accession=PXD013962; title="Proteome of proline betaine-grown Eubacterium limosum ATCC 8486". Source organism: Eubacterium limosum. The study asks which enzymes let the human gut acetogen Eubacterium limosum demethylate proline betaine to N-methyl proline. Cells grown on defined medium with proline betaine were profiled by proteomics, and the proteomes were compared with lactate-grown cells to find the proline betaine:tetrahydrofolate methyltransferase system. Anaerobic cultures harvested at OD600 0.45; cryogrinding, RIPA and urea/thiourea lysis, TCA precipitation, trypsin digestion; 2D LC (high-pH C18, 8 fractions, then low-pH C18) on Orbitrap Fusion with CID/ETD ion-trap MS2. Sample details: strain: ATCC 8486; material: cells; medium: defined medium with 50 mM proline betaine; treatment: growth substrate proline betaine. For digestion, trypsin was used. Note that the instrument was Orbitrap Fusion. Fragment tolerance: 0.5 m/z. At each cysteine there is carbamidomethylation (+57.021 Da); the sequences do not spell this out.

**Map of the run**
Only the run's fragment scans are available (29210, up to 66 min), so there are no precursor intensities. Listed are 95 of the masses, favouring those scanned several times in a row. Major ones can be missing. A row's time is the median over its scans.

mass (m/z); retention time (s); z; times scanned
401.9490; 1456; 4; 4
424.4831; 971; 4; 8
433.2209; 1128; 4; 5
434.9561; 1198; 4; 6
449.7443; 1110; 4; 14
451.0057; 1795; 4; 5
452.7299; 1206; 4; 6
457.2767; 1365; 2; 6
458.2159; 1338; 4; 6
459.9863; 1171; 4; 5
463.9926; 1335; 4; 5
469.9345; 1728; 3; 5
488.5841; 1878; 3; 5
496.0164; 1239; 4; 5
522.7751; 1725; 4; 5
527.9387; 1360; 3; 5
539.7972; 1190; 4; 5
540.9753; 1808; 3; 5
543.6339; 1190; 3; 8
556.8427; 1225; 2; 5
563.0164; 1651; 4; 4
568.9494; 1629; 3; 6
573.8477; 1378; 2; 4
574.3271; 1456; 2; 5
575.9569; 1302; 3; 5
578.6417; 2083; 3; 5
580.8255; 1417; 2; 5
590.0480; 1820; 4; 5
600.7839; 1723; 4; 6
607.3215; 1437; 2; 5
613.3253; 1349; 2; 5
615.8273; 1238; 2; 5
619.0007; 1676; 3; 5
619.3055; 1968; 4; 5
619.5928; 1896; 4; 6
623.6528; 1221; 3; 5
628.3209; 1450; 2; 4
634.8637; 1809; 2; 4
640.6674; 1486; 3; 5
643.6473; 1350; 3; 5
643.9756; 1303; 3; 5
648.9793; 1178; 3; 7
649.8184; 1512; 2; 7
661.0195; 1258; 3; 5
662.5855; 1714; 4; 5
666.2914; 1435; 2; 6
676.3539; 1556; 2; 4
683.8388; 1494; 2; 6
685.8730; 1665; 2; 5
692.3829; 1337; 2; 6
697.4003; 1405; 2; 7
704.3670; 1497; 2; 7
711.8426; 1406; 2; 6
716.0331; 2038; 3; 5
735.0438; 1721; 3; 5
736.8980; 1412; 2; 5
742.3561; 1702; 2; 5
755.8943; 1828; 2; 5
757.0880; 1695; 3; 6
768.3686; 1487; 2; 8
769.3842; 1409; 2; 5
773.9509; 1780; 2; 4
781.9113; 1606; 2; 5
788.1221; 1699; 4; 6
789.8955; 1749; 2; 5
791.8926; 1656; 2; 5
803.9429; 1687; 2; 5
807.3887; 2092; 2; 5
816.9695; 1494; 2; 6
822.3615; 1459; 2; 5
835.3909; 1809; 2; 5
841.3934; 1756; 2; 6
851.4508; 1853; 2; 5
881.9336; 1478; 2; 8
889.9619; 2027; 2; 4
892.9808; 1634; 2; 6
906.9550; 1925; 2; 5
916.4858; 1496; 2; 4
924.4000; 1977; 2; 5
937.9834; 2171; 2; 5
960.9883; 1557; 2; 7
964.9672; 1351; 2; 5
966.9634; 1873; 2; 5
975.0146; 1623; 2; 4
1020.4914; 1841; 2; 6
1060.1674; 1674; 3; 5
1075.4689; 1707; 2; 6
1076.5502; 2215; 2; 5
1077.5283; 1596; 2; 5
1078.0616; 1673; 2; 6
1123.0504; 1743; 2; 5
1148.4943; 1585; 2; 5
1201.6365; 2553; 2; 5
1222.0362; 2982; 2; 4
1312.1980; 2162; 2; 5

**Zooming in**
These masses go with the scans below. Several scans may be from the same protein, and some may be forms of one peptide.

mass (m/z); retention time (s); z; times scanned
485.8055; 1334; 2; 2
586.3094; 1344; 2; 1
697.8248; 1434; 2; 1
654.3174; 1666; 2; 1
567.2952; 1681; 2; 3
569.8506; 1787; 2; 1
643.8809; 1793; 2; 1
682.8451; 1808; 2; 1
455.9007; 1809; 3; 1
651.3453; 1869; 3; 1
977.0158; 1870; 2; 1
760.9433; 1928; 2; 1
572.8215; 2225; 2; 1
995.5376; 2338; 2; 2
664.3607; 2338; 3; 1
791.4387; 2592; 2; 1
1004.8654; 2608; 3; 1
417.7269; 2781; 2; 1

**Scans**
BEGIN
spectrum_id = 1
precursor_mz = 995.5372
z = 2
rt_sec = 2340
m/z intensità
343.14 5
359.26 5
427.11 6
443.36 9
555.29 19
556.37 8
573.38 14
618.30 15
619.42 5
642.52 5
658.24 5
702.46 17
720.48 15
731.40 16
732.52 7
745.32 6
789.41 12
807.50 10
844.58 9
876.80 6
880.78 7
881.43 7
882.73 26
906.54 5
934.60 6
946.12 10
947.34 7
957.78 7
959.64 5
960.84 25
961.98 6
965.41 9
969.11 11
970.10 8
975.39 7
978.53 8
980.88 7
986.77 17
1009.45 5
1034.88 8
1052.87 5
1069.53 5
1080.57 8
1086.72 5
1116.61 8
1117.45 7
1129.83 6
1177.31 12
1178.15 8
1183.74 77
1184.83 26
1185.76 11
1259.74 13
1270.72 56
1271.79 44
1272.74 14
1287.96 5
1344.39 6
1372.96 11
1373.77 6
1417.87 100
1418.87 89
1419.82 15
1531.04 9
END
Explained peaks: 618.30 y6, 731.40 y7 +I, 844.58 y8 +I, 957.78 y9 +L, 1086.72 y10 +E, 1183.74 y11 +P, 1270.72 y12 +S, 1417.87 y13 +F, 1531.04 y14 +I, 880.78 y16 2+ +QT, 946.12 y17 2+ +M, 359.26 b3 +VMQ, 573.38 b5 +TI, 720.48 b6 +F, 807.50 b7 +S, 1259.74 b11, 1372.96 b12 +I, 443.36 b4-NH3, 555.29 b5-H2O, 702.46 b6-H2O, 789.41 b7-H2O, 986.77 parent-H2O 2+, 619.42 y6 iso1, 732.52 y7 iso1, 1184.83 y11 iso1, 1271.79 y12 iso1, 1373.77 b12 iso1, 1418.87 y13 iso1
Best match: VMQTIFSPELIISDAGLR
Certainty: secure, 99%

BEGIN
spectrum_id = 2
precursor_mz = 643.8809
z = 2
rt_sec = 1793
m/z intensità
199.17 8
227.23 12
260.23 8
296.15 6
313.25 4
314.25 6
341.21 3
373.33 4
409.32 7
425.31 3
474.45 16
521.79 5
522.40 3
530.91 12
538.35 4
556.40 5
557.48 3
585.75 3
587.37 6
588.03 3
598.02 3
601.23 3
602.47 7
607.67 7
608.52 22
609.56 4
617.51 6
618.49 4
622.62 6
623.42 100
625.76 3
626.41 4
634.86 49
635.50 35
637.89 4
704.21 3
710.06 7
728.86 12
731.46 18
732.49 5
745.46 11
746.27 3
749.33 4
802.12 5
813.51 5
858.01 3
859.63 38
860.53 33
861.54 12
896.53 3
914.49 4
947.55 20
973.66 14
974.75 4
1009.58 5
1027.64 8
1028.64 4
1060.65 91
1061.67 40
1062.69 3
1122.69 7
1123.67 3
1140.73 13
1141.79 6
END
Explained peaks: 260.23 y2 +LK, 373.33 y3 +L, 474.45 y4 +T, 602.47 y5 +Q, 731.46 y6 +E, 860.53 y7 +E, 973.66 y8 +L, 1060.65 y9 +S, 530.91 y9 2+, 587.37 y10 2+ +L, 227.23 b2 +IL, 314.25 b3 +S, 556.40 b5 +LE, 813.51 b7 +EQ, 914.49 b8 +T, 1027.64 b9 +L, 1140.73 b10 +L, 409.32 b4-H2O, 538.35 b5-H2O, 896.53 b8-H2O, 1009.58 b9-H2O, 1122.69 b10-H2O, 199.17 a2, 634.86 parent-H2O 2+, 732.49 y6 iso1, 861.54 y7 iso1, 974.75 y8 iso1, 1028.64 b9 iso1, 1061.67 y9 iso1, 1141.79 b10 iso1
Best match: ILSLEEQTLLK
Certainty: secure, 99%

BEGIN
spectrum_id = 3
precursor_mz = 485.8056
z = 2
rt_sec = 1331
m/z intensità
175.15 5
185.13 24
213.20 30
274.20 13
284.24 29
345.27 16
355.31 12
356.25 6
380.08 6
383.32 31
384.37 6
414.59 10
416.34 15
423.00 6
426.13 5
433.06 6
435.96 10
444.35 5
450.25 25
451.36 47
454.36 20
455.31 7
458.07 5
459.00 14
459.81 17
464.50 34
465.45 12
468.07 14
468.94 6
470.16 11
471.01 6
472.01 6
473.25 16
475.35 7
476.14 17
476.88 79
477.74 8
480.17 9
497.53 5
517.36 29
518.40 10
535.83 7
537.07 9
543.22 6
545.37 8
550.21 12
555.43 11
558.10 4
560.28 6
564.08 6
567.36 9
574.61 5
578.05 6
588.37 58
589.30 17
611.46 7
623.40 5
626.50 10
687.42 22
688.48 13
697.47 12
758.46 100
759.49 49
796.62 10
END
Explained peaks: 175.15 y1 +R, 274.20 y2 +V, 345.27 y3 +A, 416.34 y4 +A, 517.36 y5 +T, 588.37 y6 +A, 687.42 y7 +V, 758.46 y8 +A, 213.20 b2 +VI, 284.24 b3 +A, 383.32 b4 +V, 454.36 b5 +A, 555.43 b6 +T, 626.50 b7 +A, 697.47 b8 +A, 796.62 b9 +V, 185.13 a2, 355.31 a4, 476.88 parent-H2O 2+, 384.37 b4 iso1, 455.31 b5 iso1, 518.40 y5 iso1, 589.30 y6 iso1, 759.49 y8 iso1
Best match: VIAVATAAVR
Certainty: secure, 99%

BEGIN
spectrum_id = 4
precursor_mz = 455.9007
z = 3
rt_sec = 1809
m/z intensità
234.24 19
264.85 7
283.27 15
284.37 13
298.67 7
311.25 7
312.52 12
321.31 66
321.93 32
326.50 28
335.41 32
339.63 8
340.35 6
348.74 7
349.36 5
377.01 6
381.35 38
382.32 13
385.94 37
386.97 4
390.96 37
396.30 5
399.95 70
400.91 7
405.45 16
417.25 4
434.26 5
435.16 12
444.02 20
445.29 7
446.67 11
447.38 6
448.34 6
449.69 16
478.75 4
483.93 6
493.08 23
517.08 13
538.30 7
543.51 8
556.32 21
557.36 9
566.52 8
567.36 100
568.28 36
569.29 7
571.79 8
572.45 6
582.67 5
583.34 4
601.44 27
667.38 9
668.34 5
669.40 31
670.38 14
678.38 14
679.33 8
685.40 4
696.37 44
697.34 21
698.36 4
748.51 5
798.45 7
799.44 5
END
Explained peaks: 234.24 y2 +SK, 381.35 y3 +F, 567.36 y5 +DA, 696.37 y6 +E, 348.74 y6 2+, 405.45 y7 2+ +L, 556.32 b5, 669.40 b6 +L, 335.41 b6 2+, 798.45 b7 +E, 399.95 b7 2+, 493.08 b9 2+ +DA, 566.52 b10 2+ +F, 434.26 y4-H2O, 678.38 y6-H2O, 538.30 b5-H2O, 390.96 b7-H2O 2+, 449.69 parent-H2O 3+, 382.32 y3 iso1, 557.36 b5 iso1, 568.28 y5 iso1, 670.38 b6 iso1, 697.34 y6 iso1
Best match: SLHAFLEDAFSK with an M+1 precursor
Certainty: secure, 99%

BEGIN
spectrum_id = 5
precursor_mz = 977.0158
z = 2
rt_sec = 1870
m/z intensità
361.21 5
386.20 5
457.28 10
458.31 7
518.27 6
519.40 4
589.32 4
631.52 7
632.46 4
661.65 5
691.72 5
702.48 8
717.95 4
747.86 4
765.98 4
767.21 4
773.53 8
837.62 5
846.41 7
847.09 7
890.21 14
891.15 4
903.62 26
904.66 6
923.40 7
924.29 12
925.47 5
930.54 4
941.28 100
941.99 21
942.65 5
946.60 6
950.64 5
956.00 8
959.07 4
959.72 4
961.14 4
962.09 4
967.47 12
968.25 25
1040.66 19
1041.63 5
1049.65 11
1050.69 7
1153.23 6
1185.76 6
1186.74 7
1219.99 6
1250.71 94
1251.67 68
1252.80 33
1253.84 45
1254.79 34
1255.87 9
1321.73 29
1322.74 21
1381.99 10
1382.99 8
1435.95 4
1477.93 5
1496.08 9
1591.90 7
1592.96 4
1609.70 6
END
Explained peaks: 361.21 y3 +VSR, 903.62 y8, 1040.66 y9 +H, 1250.71 y11 +PL, 1321.73 y12 +A, 661.65 y12 2+, 717.95 y13 2+ +L, 518.27 b4, 631.52 b5 +L, 702.48 b6 +A, 1049.65 b9 +PLH, 1591.90 b14, 967.47 parent-H2O 2+, 904.66 y8 iso1, 1041.63 y9 iso1, 1050.69 b9 iso1, 1251.67 y11 iso1, 1322.74 y12 iso1, 1592.96 b14 iso1
Best match: LFEQLAPLHGIQEDVSR with an M+1 precursor
Certainty: secure, 99%

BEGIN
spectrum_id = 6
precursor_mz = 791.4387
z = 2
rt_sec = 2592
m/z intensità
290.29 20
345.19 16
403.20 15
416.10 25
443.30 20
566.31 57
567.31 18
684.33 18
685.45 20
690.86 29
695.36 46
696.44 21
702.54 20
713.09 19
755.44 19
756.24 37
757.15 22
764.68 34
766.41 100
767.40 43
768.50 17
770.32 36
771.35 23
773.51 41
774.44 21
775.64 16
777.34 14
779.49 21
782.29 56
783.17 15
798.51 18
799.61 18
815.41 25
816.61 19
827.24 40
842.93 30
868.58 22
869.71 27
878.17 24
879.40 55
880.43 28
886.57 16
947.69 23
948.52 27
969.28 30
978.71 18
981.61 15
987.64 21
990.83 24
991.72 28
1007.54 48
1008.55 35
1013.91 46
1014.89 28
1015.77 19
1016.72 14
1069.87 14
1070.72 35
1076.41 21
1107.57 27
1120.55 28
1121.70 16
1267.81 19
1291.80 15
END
Explained peaks: 290.29 y2 +DR, 403.20 y3 +L, 566.31 y4 +Y, 695.36 y5 +E, 766.41 y6 +A, 879.40 y7 +I, 1007.54 y8 +Q, 1120.55 y9 +L, 1267.81 y10 +F, 690.86 y11 2+ +L, 702.54 b6, 815.41 b7 +I, 886.57 b8 +A, 1291.80 b11 +EYL, 443.30 b4-H2O, 684.33 b6-H2O, 685.45 b6-NH3, 798.51 b7-NH3, 868.58 b8-H2O, 987.64 a9, 782.29 parent-H2O 2+, 567.31 y4 iso1, 696.44 y5 iso1, 767.40 y6 iso1, 880.43 y7 iso1, 1008.55 y8 iso1, 1121.70 y9 iso1
Best match: LSLFLQIAEYLDR with an M+1 precursor
Certainty: secure, 99%

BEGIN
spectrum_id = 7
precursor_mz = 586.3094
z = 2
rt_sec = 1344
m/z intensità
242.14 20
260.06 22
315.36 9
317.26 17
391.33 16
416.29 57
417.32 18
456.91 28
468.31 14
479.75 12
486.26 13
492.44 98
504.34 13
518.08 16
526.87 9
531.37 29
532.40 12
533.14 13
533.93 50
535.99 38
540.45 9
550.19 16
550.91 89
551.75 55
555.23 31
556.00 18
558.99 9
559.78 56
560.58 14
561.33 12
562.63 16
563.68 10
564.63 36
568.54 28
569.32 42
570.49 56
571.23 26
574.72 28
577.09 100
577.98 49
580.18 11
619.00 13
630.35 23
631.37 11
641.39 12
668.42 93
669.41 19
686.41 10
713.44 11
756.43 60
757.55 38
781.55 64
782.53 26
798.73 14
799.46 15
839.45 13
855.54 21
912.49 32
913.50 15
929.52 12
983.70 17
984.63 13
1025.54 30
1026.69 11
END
Explained peaks: 317.26 y3 +GIK, 416.29 y4 +V, 531.37 y5 +D, 668.42 y6 +H, 781.55 y7 +L, 983.70 y9 +AM, 492.44 y9 2+, 535.99 y10 2+ +S, 504.34 b5, 641.39 b6 +H, 756.43 b7 +D, 855.54 b8 +V, 1025.54 b10 +GI, 242.14 b3-H2O, 486.26 b5-H2O, 260.06 b3 or y2, 391.33 b4 or y7 2+, 456.91 y8 2+ or b9 2+, 912.49 y8 or b9, 577.09 parent-H2O 2+, 417.32 y4 iso1, 532.40 y5 iso1, 669.41 y6 iso1, 757.55 b7 iso1, 782.53 y7 iso1, 984.63 y9 iso1, 1026.69 b10 iso1
Best match: TSAMLHDVGIK
Certainty: secure, 99%

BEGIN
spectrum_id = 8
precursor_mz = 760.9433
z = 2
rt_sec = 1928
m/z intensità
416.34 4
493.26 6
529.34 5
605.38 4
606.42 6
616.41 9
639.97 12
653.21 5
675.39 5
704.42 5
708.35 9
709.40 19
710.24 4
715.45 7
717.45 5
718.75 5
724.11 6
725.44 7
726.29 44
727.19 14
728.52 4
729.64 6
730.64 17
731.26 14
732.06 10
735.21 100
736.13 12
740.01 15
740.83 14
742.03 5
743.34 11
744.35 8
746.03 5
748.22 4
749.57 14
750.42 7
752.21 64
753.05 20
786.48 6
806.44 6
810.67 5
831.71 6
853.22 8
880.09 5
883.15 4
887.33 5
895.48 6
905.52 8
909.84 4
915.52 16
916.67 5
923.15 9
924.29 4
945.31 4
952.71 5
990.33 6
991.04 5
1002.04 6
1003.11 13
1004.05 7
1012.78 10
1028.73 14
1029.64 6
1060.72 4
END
Explained peaks: 416.34 y3 +LQR, 529.34 y4 +I, 616.41 y5 +S, 715.45 y6 +V, 786.48 y7 +A, 915.52 y8 +E, 1028.73 y9 +I, 639.97 y11 2+ +HI, 493.26 b4, 606.42 b5 +I, 806.44 b7 +EA, 905.52 b8 +V, 717.45 b6-H2O, 752.21 parent-H2O 2+, 916.67 y8 iso1, 1029.64 y9 iso1
Best match: ELHIIEAVSILQR
Certainty: secure, 99%

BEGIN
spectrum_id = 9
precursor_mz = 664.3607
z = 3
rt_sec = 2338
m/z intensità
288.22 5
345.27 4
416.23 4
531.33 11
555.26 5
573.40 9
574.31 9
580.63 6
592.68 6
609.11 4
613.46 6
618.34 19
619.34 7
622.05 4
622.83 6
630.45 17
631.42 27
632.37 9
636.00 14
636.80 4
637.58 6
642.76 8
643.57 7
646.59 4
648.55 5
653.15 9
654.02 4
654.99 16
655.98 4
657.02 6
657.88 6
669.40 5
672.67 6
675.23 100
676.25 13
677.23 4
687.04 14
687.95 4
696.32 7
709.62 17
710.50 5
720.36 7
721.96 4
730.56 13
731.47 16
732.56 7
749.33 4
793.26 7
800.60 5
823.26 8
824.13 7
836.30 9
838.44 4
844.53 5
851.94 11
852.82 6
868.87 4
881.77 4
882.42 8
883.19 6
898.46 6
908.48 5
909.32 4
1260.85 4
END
Explained peaks: 288.22 y2 +LR, 345.27 y3 +G, 416.23 y4 +A, 531.33 y5 +D, 618.34 y6 +S, 731.47 y7 +I, 844.53 y8 +I, 592.68 y11 2+ +PEL, 636.00 y12 2+ +S, 709.62 y13 2+ +F, 573.40 b5, 720.36 b6 +F, 630.45 b11 2+, 687.04 b12 2+ +I, 730.56 b13 2+ +S, 823.26 b15 2+ +DA, 851.94 b16 2+ +G, 908.48 b17 2+ +L, 555.26 b5-H2O, 619.34 y6 iso1, 732.56 y7 iso1
Best match: VMQTIFSPELIISDAGLR with an M+1 precursor
Certainty: secure, 99%

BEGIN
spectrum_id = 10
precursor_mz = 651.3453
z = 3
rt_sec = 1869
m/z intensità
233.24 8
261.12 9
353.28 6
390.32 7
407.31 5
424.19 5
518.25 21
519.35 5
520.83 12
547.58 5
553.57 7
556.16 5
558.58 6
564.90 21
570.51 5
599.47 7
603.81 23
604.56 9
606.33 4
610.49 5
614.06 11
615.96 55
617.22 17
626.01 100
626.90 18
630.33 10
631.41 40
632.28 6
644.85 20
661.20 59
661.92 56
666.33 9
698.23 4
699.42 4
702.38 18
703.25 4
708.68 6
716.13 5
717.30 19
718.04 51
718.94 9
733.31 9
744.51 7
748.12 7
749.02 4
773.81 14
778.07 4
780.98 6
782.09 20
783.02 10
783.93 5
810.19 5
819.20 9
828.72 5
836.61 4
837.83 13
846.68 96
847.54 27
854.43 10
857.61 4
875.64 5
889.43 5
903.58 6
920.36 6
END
Explained peaks: 733.31 y6, 903.58 y8 +GI, 520.83 y9 2+ +H, 626.01 y11 2+ +PL, 661.20 y12 2+ +A, 718.04 y13 2+ +L, 782.09 y14 2+ +Q, 846.68 y15 2+ +E, 564.90 y15 3+, 261.12 b2 +LF, 390.32 b3 +E, 518.25 b4 +Q, 631.41 b5 +L, 702.38 b6 +A, 610.49 b11 2+, 889.43 b16 2+, 233.24 a2, 519.35 b4 iso1, 632.28 b5 iso1, 703.25 b6 iso1
Best match: LFEQLAPLHGIQEDVSR
Certainty: secure, 99%

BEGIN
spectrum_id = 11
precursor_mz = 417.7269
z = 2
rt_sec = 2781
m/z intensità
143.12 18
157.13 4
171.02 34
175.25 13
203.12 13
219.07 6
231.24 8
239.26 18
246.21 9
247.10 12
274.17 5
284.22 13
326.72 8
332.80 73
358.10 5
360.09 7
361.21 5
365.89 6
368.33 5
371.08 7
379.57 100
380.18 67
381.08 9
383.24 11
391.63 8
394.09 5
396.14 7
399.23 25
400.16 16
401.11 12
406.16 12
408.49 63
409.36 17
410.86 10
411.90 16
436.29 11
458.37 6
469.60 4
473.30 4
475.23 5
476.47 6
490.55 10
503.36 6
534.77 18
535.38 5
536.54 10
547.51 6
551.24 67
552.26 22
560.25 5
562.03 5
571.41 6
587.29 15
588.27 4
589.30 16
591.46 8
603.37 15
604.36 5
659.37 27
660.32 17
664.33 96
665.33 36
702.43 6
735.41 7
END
Explained peaks: nothing assigned
Best match: unknown

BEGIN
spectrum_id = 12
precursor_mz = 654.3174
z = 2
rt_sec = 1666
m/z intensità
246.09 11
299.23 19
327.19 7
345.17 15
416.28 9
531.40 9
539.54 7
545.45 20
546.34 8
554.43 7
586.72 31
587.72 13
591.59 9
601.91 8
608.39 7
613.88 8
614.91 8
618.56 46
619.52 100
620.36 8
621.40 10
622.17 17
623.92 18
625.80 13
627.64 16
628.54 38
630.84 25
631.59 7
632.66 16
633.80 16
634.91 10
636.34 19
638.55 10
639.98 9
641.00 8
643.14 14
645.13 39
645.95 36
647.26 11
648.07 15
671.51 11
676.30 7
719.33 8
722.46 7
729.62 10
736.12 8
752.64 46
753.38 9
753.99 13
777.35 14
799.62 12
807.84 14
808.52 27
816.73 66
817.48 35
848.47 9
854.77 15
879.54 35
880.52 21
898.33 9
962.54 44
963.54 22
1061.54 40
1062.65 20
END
Explained peaks: nothing assigned
Best match: unassigned

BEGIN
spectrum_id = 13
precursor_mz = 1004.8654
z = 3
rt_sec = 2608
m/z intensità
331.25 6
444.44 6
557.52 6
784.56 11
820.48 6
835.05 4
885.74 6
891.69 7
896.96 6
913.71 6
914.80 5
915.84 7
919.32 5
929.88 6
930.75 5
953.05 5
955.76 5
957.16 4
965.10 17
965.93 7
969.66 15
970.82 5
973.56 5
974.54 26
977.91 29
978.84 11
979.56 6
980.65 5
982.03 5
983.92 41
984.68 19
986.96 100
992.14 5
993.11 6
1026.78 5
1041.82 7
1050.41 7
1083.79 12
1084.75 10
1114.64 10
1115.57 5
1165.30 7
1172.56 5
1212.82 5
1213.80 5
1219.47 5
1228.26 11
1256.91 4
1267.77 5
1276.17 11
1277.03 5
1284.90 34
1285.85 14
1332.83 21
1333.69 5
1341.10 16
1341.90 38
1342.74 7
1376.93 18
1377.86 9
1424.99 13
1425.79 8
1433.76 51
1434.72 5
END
Explained peaks: 331.25 y3 +ALK, 444.44 y4 +I, 557.52 y5 +I, 784.56 y7 +NL, 913.71 y8 +E, 1026.78 y9 +L, 1083.79 y10 +G, 1212.82 y11 +E, 1341.90 y12 +E, 965.10 b17 2+, 1114.64 b20 2+ +GLE, 1228.26 b22 2+ +NL, 1284.90 b23 2+ +I, 1341.10 b24 2+ +I, 1376.93 b25 2+ +A, 914.80 y8 iso1, 1084.75 y10 iso1, 1342.74 y12 iso1
Best match: IFHENMVSNVGEVLTEEGLENLIIALK with an M+1 precursor
Certainty: probable, 90%

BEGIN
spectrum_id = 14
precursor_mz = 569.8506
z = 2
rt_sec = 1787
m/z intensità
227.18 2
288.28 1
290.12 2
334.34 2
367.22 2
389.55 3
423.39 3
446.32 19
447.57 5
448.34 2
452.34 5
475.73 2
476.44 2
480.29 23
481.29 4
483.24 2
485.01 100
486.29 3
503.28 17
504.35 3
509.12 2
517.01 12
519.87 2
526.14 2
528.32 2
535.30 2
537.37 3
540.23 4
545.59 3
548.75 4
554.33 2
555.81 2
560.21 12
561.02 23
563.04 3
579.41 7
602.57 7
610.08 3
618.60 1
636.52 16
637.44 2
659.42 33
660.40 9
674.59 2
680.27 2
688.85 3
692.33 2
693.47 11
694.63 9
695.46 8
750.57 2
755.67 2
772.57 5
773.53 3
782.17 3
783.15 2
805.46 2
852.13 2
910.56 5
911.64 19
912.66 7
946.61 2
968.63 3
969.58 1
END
Explained peaks: 446.32 y4, 503.28 y5 +G, 602.57 y6 +V, 659.42 y7 +G, 772.57 y8 +L, 968.63 y10 +PV, 485.01 y10 2+, 480.29 b5, 537.37 b6 +G, 636.52 b7 +V, 693.47 b8 +G, 486.29 y5-NH3, 946.61 b11-H2O, 452.34 a5, 561.02 parent-H2O 2+, 481.29 b5 iso1, 504.35 y5 iso1, 637.44 b7 iso1, 660.40 y7 iso1, 773.53 y8 iso1, 969.58 y10 iso1
Best match: GLPVLGVGGTIR
Certainty: secure, 99%

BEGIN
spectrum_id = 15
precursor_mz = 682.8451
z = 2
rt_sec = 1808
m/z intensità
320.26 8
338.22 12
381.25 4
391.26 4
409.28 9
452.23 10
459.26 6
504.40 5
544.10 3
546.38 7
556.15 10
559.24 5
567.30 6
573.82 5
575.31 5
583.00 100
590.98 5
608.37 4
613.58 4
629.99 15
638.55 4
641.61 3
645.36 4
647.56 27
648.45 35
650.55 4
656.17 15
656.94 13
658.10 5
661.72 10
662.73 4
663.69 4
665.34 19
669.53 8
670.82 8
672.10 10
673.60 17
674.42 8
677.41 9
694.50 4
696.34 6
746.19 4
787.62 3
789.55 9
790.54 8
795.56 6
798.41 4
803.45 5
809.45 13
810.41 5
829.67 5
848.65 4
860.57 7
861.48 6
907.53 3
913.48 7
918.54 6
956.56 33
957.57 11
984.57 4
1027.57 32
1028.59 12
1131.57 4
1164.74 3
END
Explained peaks: 452.23 y4, 567.30 y5 +D, 696.34 y6 +E, 809.45 y7 +L, 956.56 y8 +F, 1027.57 y9 +A, 1164.74 y10 +H, 583.00 y10 2+, 338.22 b3 +SLH, 409.28 b4 +A, 669.53 b6 +FL, 798.41 b7 +E, 913.48 b8 +D, 984.57 b9 +A, 1131.57 b10 +F, 320.26 b3-H2O, 391.26 b4-H2O, 810.41 y7 iso1, 957.57 y8 iso1, 1028.59 y9 iso1
Best match: SLHAFLEDAFSK
Certainty: secure, 99%

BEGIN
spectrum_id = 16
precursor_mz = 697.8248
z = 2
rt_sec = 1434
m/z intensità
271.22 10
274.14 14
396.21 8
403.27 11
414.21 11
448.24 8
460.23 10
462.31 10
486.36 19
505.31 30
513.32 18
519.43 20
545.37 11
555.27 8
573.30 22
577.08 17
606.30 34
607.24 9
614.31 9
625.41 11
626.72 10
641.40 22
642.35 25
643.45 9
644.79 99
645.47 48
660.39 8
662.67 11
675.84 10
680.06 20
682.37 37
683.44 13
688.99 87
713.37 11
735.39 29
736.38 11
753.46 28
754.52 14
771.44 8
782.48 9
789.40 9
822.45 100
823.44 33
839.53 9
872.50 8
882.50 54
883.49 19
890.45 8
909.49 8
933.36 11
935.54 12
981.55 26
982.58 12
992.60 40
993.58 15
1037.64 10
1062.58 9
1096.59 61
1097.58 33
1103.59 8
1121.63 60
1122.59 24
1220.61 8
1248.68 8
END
Explained peaks: 448.24 y3 +CLR, 505.31 y4 +G, 606.30 y5 +T, 735.39 y6 +E, 822.45 y7 +S, 935.54 y8 +L, 992.60 y9 +G, 1121.63 y10 +E, 641.40 y11 2+ +C, 274.14 b2 +LC, 403.27 b3 +E, 460.23 b4 +G, 573.30 b5 +L, 660.39 b6 +S, 789.40 b7 +E, 890.45 b8 +T, 1220.61 b11 +GCL, 271.22 y2-NH3, 1103.59 y10-H2O, 555.27 b5-H2O, 642.35 b6-H2O, 771.44 b7-H2O, 872.50 b8-H2O, 545.37 a5, 688.99 parent-H2O 2+, 607.24 y5 iso1, 643.45 b6-H2O iso1, 736.38 y6 iso1, 823.44 y7 iso1, 993.58 y9 iso1, 1122.59 y10 iso1
Best match: LCEGLSETGCLR
Certainty: secure, 99%

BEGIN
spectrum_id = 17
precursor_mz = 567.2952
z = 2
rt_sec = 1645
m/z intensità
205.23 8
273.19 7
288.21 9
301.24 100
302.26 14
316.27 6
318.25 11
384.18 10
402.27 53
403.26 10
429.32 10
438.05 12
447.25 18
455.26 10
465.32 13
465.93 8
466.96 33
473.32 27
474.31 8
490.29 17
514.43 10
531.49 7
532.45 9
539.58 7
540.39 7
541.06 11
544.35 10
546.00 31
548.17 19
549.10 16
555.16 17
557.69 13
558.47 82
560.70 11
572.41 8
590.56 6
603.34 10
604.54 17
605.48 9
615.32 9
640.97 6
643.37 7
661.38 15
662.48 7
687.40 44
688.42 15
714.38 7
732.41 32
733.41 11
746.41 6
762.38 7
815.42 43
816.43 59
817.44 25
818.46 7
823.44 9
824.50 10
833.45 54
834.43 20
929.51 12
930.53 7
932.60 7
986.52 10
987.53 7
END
Explained peaks: 301.24 y3 +PGK, 402.27 y4 +T, 473.32 y5 +A, 572.41 y6 +V, 687.40 y7 +D, 816.43 y8 +E, 929.51 y9 +L, 465.32 y9 2+, 986.52 y10 +G, 205.23 b2 +FG, 318.25 b3 +L, 447.25 b4 +E, 661.38 b6 +DV, 732.41 b7 +A, 833.45 b8 +T, 930.53 b9 +P, 987.53 b10 +G, 455.26 y5-H2O, 429.32 b4-H2O, 544.35 b5-H2O, 643.37 b6-H2O, 714.38 b7-H2O, 815.42 b8-H2O, 558.47 parent-H2O 2+, 403.26 y4 iso1, 474.31 y5 iso1, 662.48 b6 iso1, 688.42 y7 iso1, 733.41 b7 iso1, 817.44 y8 iso1, 834.43 b8 iso1
Best match: FGLEDVATPGK
Certainty: secure, 99%

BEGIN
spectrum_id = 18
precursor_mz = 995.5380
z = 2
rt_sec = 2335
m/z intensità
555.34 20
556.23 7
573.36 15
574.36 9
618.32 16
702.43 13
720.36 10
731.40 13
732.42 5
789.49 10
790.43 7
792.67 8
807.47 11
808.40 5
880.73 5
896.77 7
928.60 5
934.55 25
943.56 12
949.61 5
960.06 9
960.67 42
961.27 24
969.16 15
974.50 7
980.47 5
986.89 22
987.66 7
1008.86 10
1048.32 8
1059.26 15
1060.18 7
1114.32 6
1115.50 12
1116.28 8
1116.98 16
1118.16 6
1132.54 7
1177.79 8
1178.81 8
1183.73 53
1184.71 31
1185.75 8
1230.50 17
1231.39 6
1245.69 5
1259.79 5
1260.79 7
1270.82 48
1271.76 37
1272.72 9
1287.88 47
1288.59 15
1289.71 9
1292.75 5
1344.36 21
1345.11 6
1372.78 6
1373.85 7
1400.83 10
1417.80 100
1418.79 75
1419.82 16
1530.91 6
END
The same precursor as scan 1 and at about the same time. Shared peaks include that scan's b12, y6, y7, y11, y12, y13, y14 and y16 2+.
Explained peaks: 618.32 y6, 731.40 y7 +I, 1183.73 y11, 1270.82 y12 +S, 1417.80 y13 +F, 1530.91 y14 +I, 880.73 y16 2+ +QT, 573.36 b5, 720.36 b6 +F, 807.47 b7 +S, 1259.79 b11, 1372.78 b12 +I, 1400.83 y13-NH3, 555.34 b5-H2O, 702.43 b6-H2O, 789.49 b7-H2O, 986.89 parent-H2O 2+, 732.42 y7 iso1, 808.40 b7 iso1, 1184.71 y11 iso1, 1271.76 y12 iso1, 1418.79 y13 iso1
Best match: VMQTIFSPELIISDAGLR
Certainty: probable, 90%

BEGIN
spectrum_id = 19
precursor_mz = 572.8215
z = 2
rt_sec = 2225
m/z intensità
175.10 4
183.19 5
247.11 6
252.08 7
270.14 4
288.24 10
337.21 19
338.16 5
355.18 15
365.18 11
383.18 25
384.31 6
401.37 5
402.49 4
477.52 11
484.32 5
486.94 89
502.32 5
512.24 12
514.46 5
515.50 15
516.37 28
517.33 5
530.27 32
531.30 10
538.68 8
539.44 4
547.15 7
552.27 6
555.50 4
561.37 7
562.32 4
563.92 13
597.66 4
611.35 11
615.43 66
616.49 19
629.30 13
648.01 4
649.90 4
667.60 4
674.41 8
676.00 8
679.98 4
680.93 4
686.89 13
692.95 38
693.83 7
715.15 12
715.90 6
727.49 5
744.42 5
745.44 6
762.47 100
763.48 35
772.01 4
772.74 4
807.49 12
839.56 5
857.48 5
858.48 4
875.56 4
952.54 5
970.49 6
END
Explained peaks: 175.10 y1 +R, 288.24 y2 +I, 401.37 y3 +L, 516.37 y4 +D, 615.43 y5 +V, 762.47 y6 +F, 875.56 y7 +I, 486.94 y8 2+ +P, 515.50 y9 2+ +G, 270.14 b3 +N[+0.9840]GP, 383.18 b4 +I, 530.27 b5 +F, 629.30 b6 +V, 857.48 b8 +DL, 970.49 b9 +I, 745.44 y6-NH3, 252.08 b3-H2O, 365.18 b4-H2O, 512.24 b5-H2O, 611.35 b6-H2O, 952.54 b9-H2O, 355.18 a4, 502.32 a5, 563.92 parent-H2O 2+, 517.33 y4 iso1, 531.30 b5 iso1, 616.49 y5 iso1, 763.48 y6 iso1
Best match: N[+0.9840]GPIFVDLIR
Certainty: secure, 99%

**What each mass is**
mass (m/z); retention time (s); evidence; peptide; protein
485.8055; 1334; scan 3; VIAVATAAVR; Ppx/GppA phosphatase family protein (A0ABT5UNN7)
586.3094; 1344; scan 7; TSAMLHDVGIK; Ppx/GppA phosphatase family protein (A0ABT5UNN7)
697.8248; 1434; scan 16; LCEGLSETGCLR; Ppx/GppA phosphatase family protein (A0ABT5UNN7)
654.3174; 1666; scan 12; not assigned; -
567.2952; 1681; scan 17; FGLEDVATPGK; Ppx/GppA phosphatase family protein (A0ABT5UNN7)
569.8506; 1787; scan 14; GLPVLGVGGTIR; Ppx/GppA phosphatase family protein (A0ABT5UNN7)
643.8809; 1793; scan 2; ILSLEEQTLLK; HTH-type transcriptional regulator SarZ (A0A1H0LP78)
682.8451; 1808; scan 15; SLHAFLEDAFSK; Ppx/GppA phosphatase family protein (A0ABT5UNN7)
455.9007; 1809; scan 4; SLHAFLEDAFSK with an M+1 precursor; Ppx/GppA phosphatase family protein (A0ABT5UNN7)
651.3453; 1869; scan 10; LFEQLAPLHGIQEDVSR; Ppx/GppA phosphatase family protein (A0ABT5UNN7)
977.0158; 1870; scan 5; LFEQLAPLHGIQEDVSR with an M+1 precursor; Ppx/GppA phosphatase family protein (A0ABT5UNN7)
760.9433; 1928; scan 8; ELHIIEAVSILQR; HTH-type transcriptional regulator SarZ (A0A1H0LP78)
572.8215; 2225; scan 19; N[+0.9840]GPIFVDLIR; Ppx/GppA phosphatase family protein (A0ABT5UNN7)
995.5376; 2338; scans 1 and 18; VMQTIFSPELIISDAGLR; Ppx/GppA phosphatase family protein (A0ABT5UNN7)
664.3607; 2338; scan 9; VMQTIFSPELIISDAGLR with an M+1 precursor; Ppx/GppA phosphatase family protein (A0ABT5UNN7)
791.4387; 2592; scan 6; LSLFLQIAEYLDR with an M+1 precursor; Ppx/GppA phosphatase family protein (A0ABT5UNN7)
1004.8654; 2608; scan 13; IFHENMVSNVGEVLTEEGLENLIIALK with an M+1 precursor; HTH-type transcriptional regulator SarZ (A0A1H0LP78)
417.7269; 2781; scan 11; not assigned; -

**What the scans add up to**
- Scans 1, 3, 4, 5, 6, 7, 9, 10, 14, 15, 16, 17, 18 and 19: 10 peptides of Ppx/GppA phosphatase family protein (PTZ04_09785, A0ABT5UNN7). These scans cover residues 40-51, 77-86, 90-99, 168-178, 181-192, 201-212, 278-295, 343-359, 363-373 and 437-449 of its 509 residues.
- Scans 2, 8 and 13: 3 peptides of HTH-type transcriptional regulator SarZ (B2M23_08710, A0A1H0LP78). These scans cover residues 20-30, 40-52 and 114-140 of its 156 residues.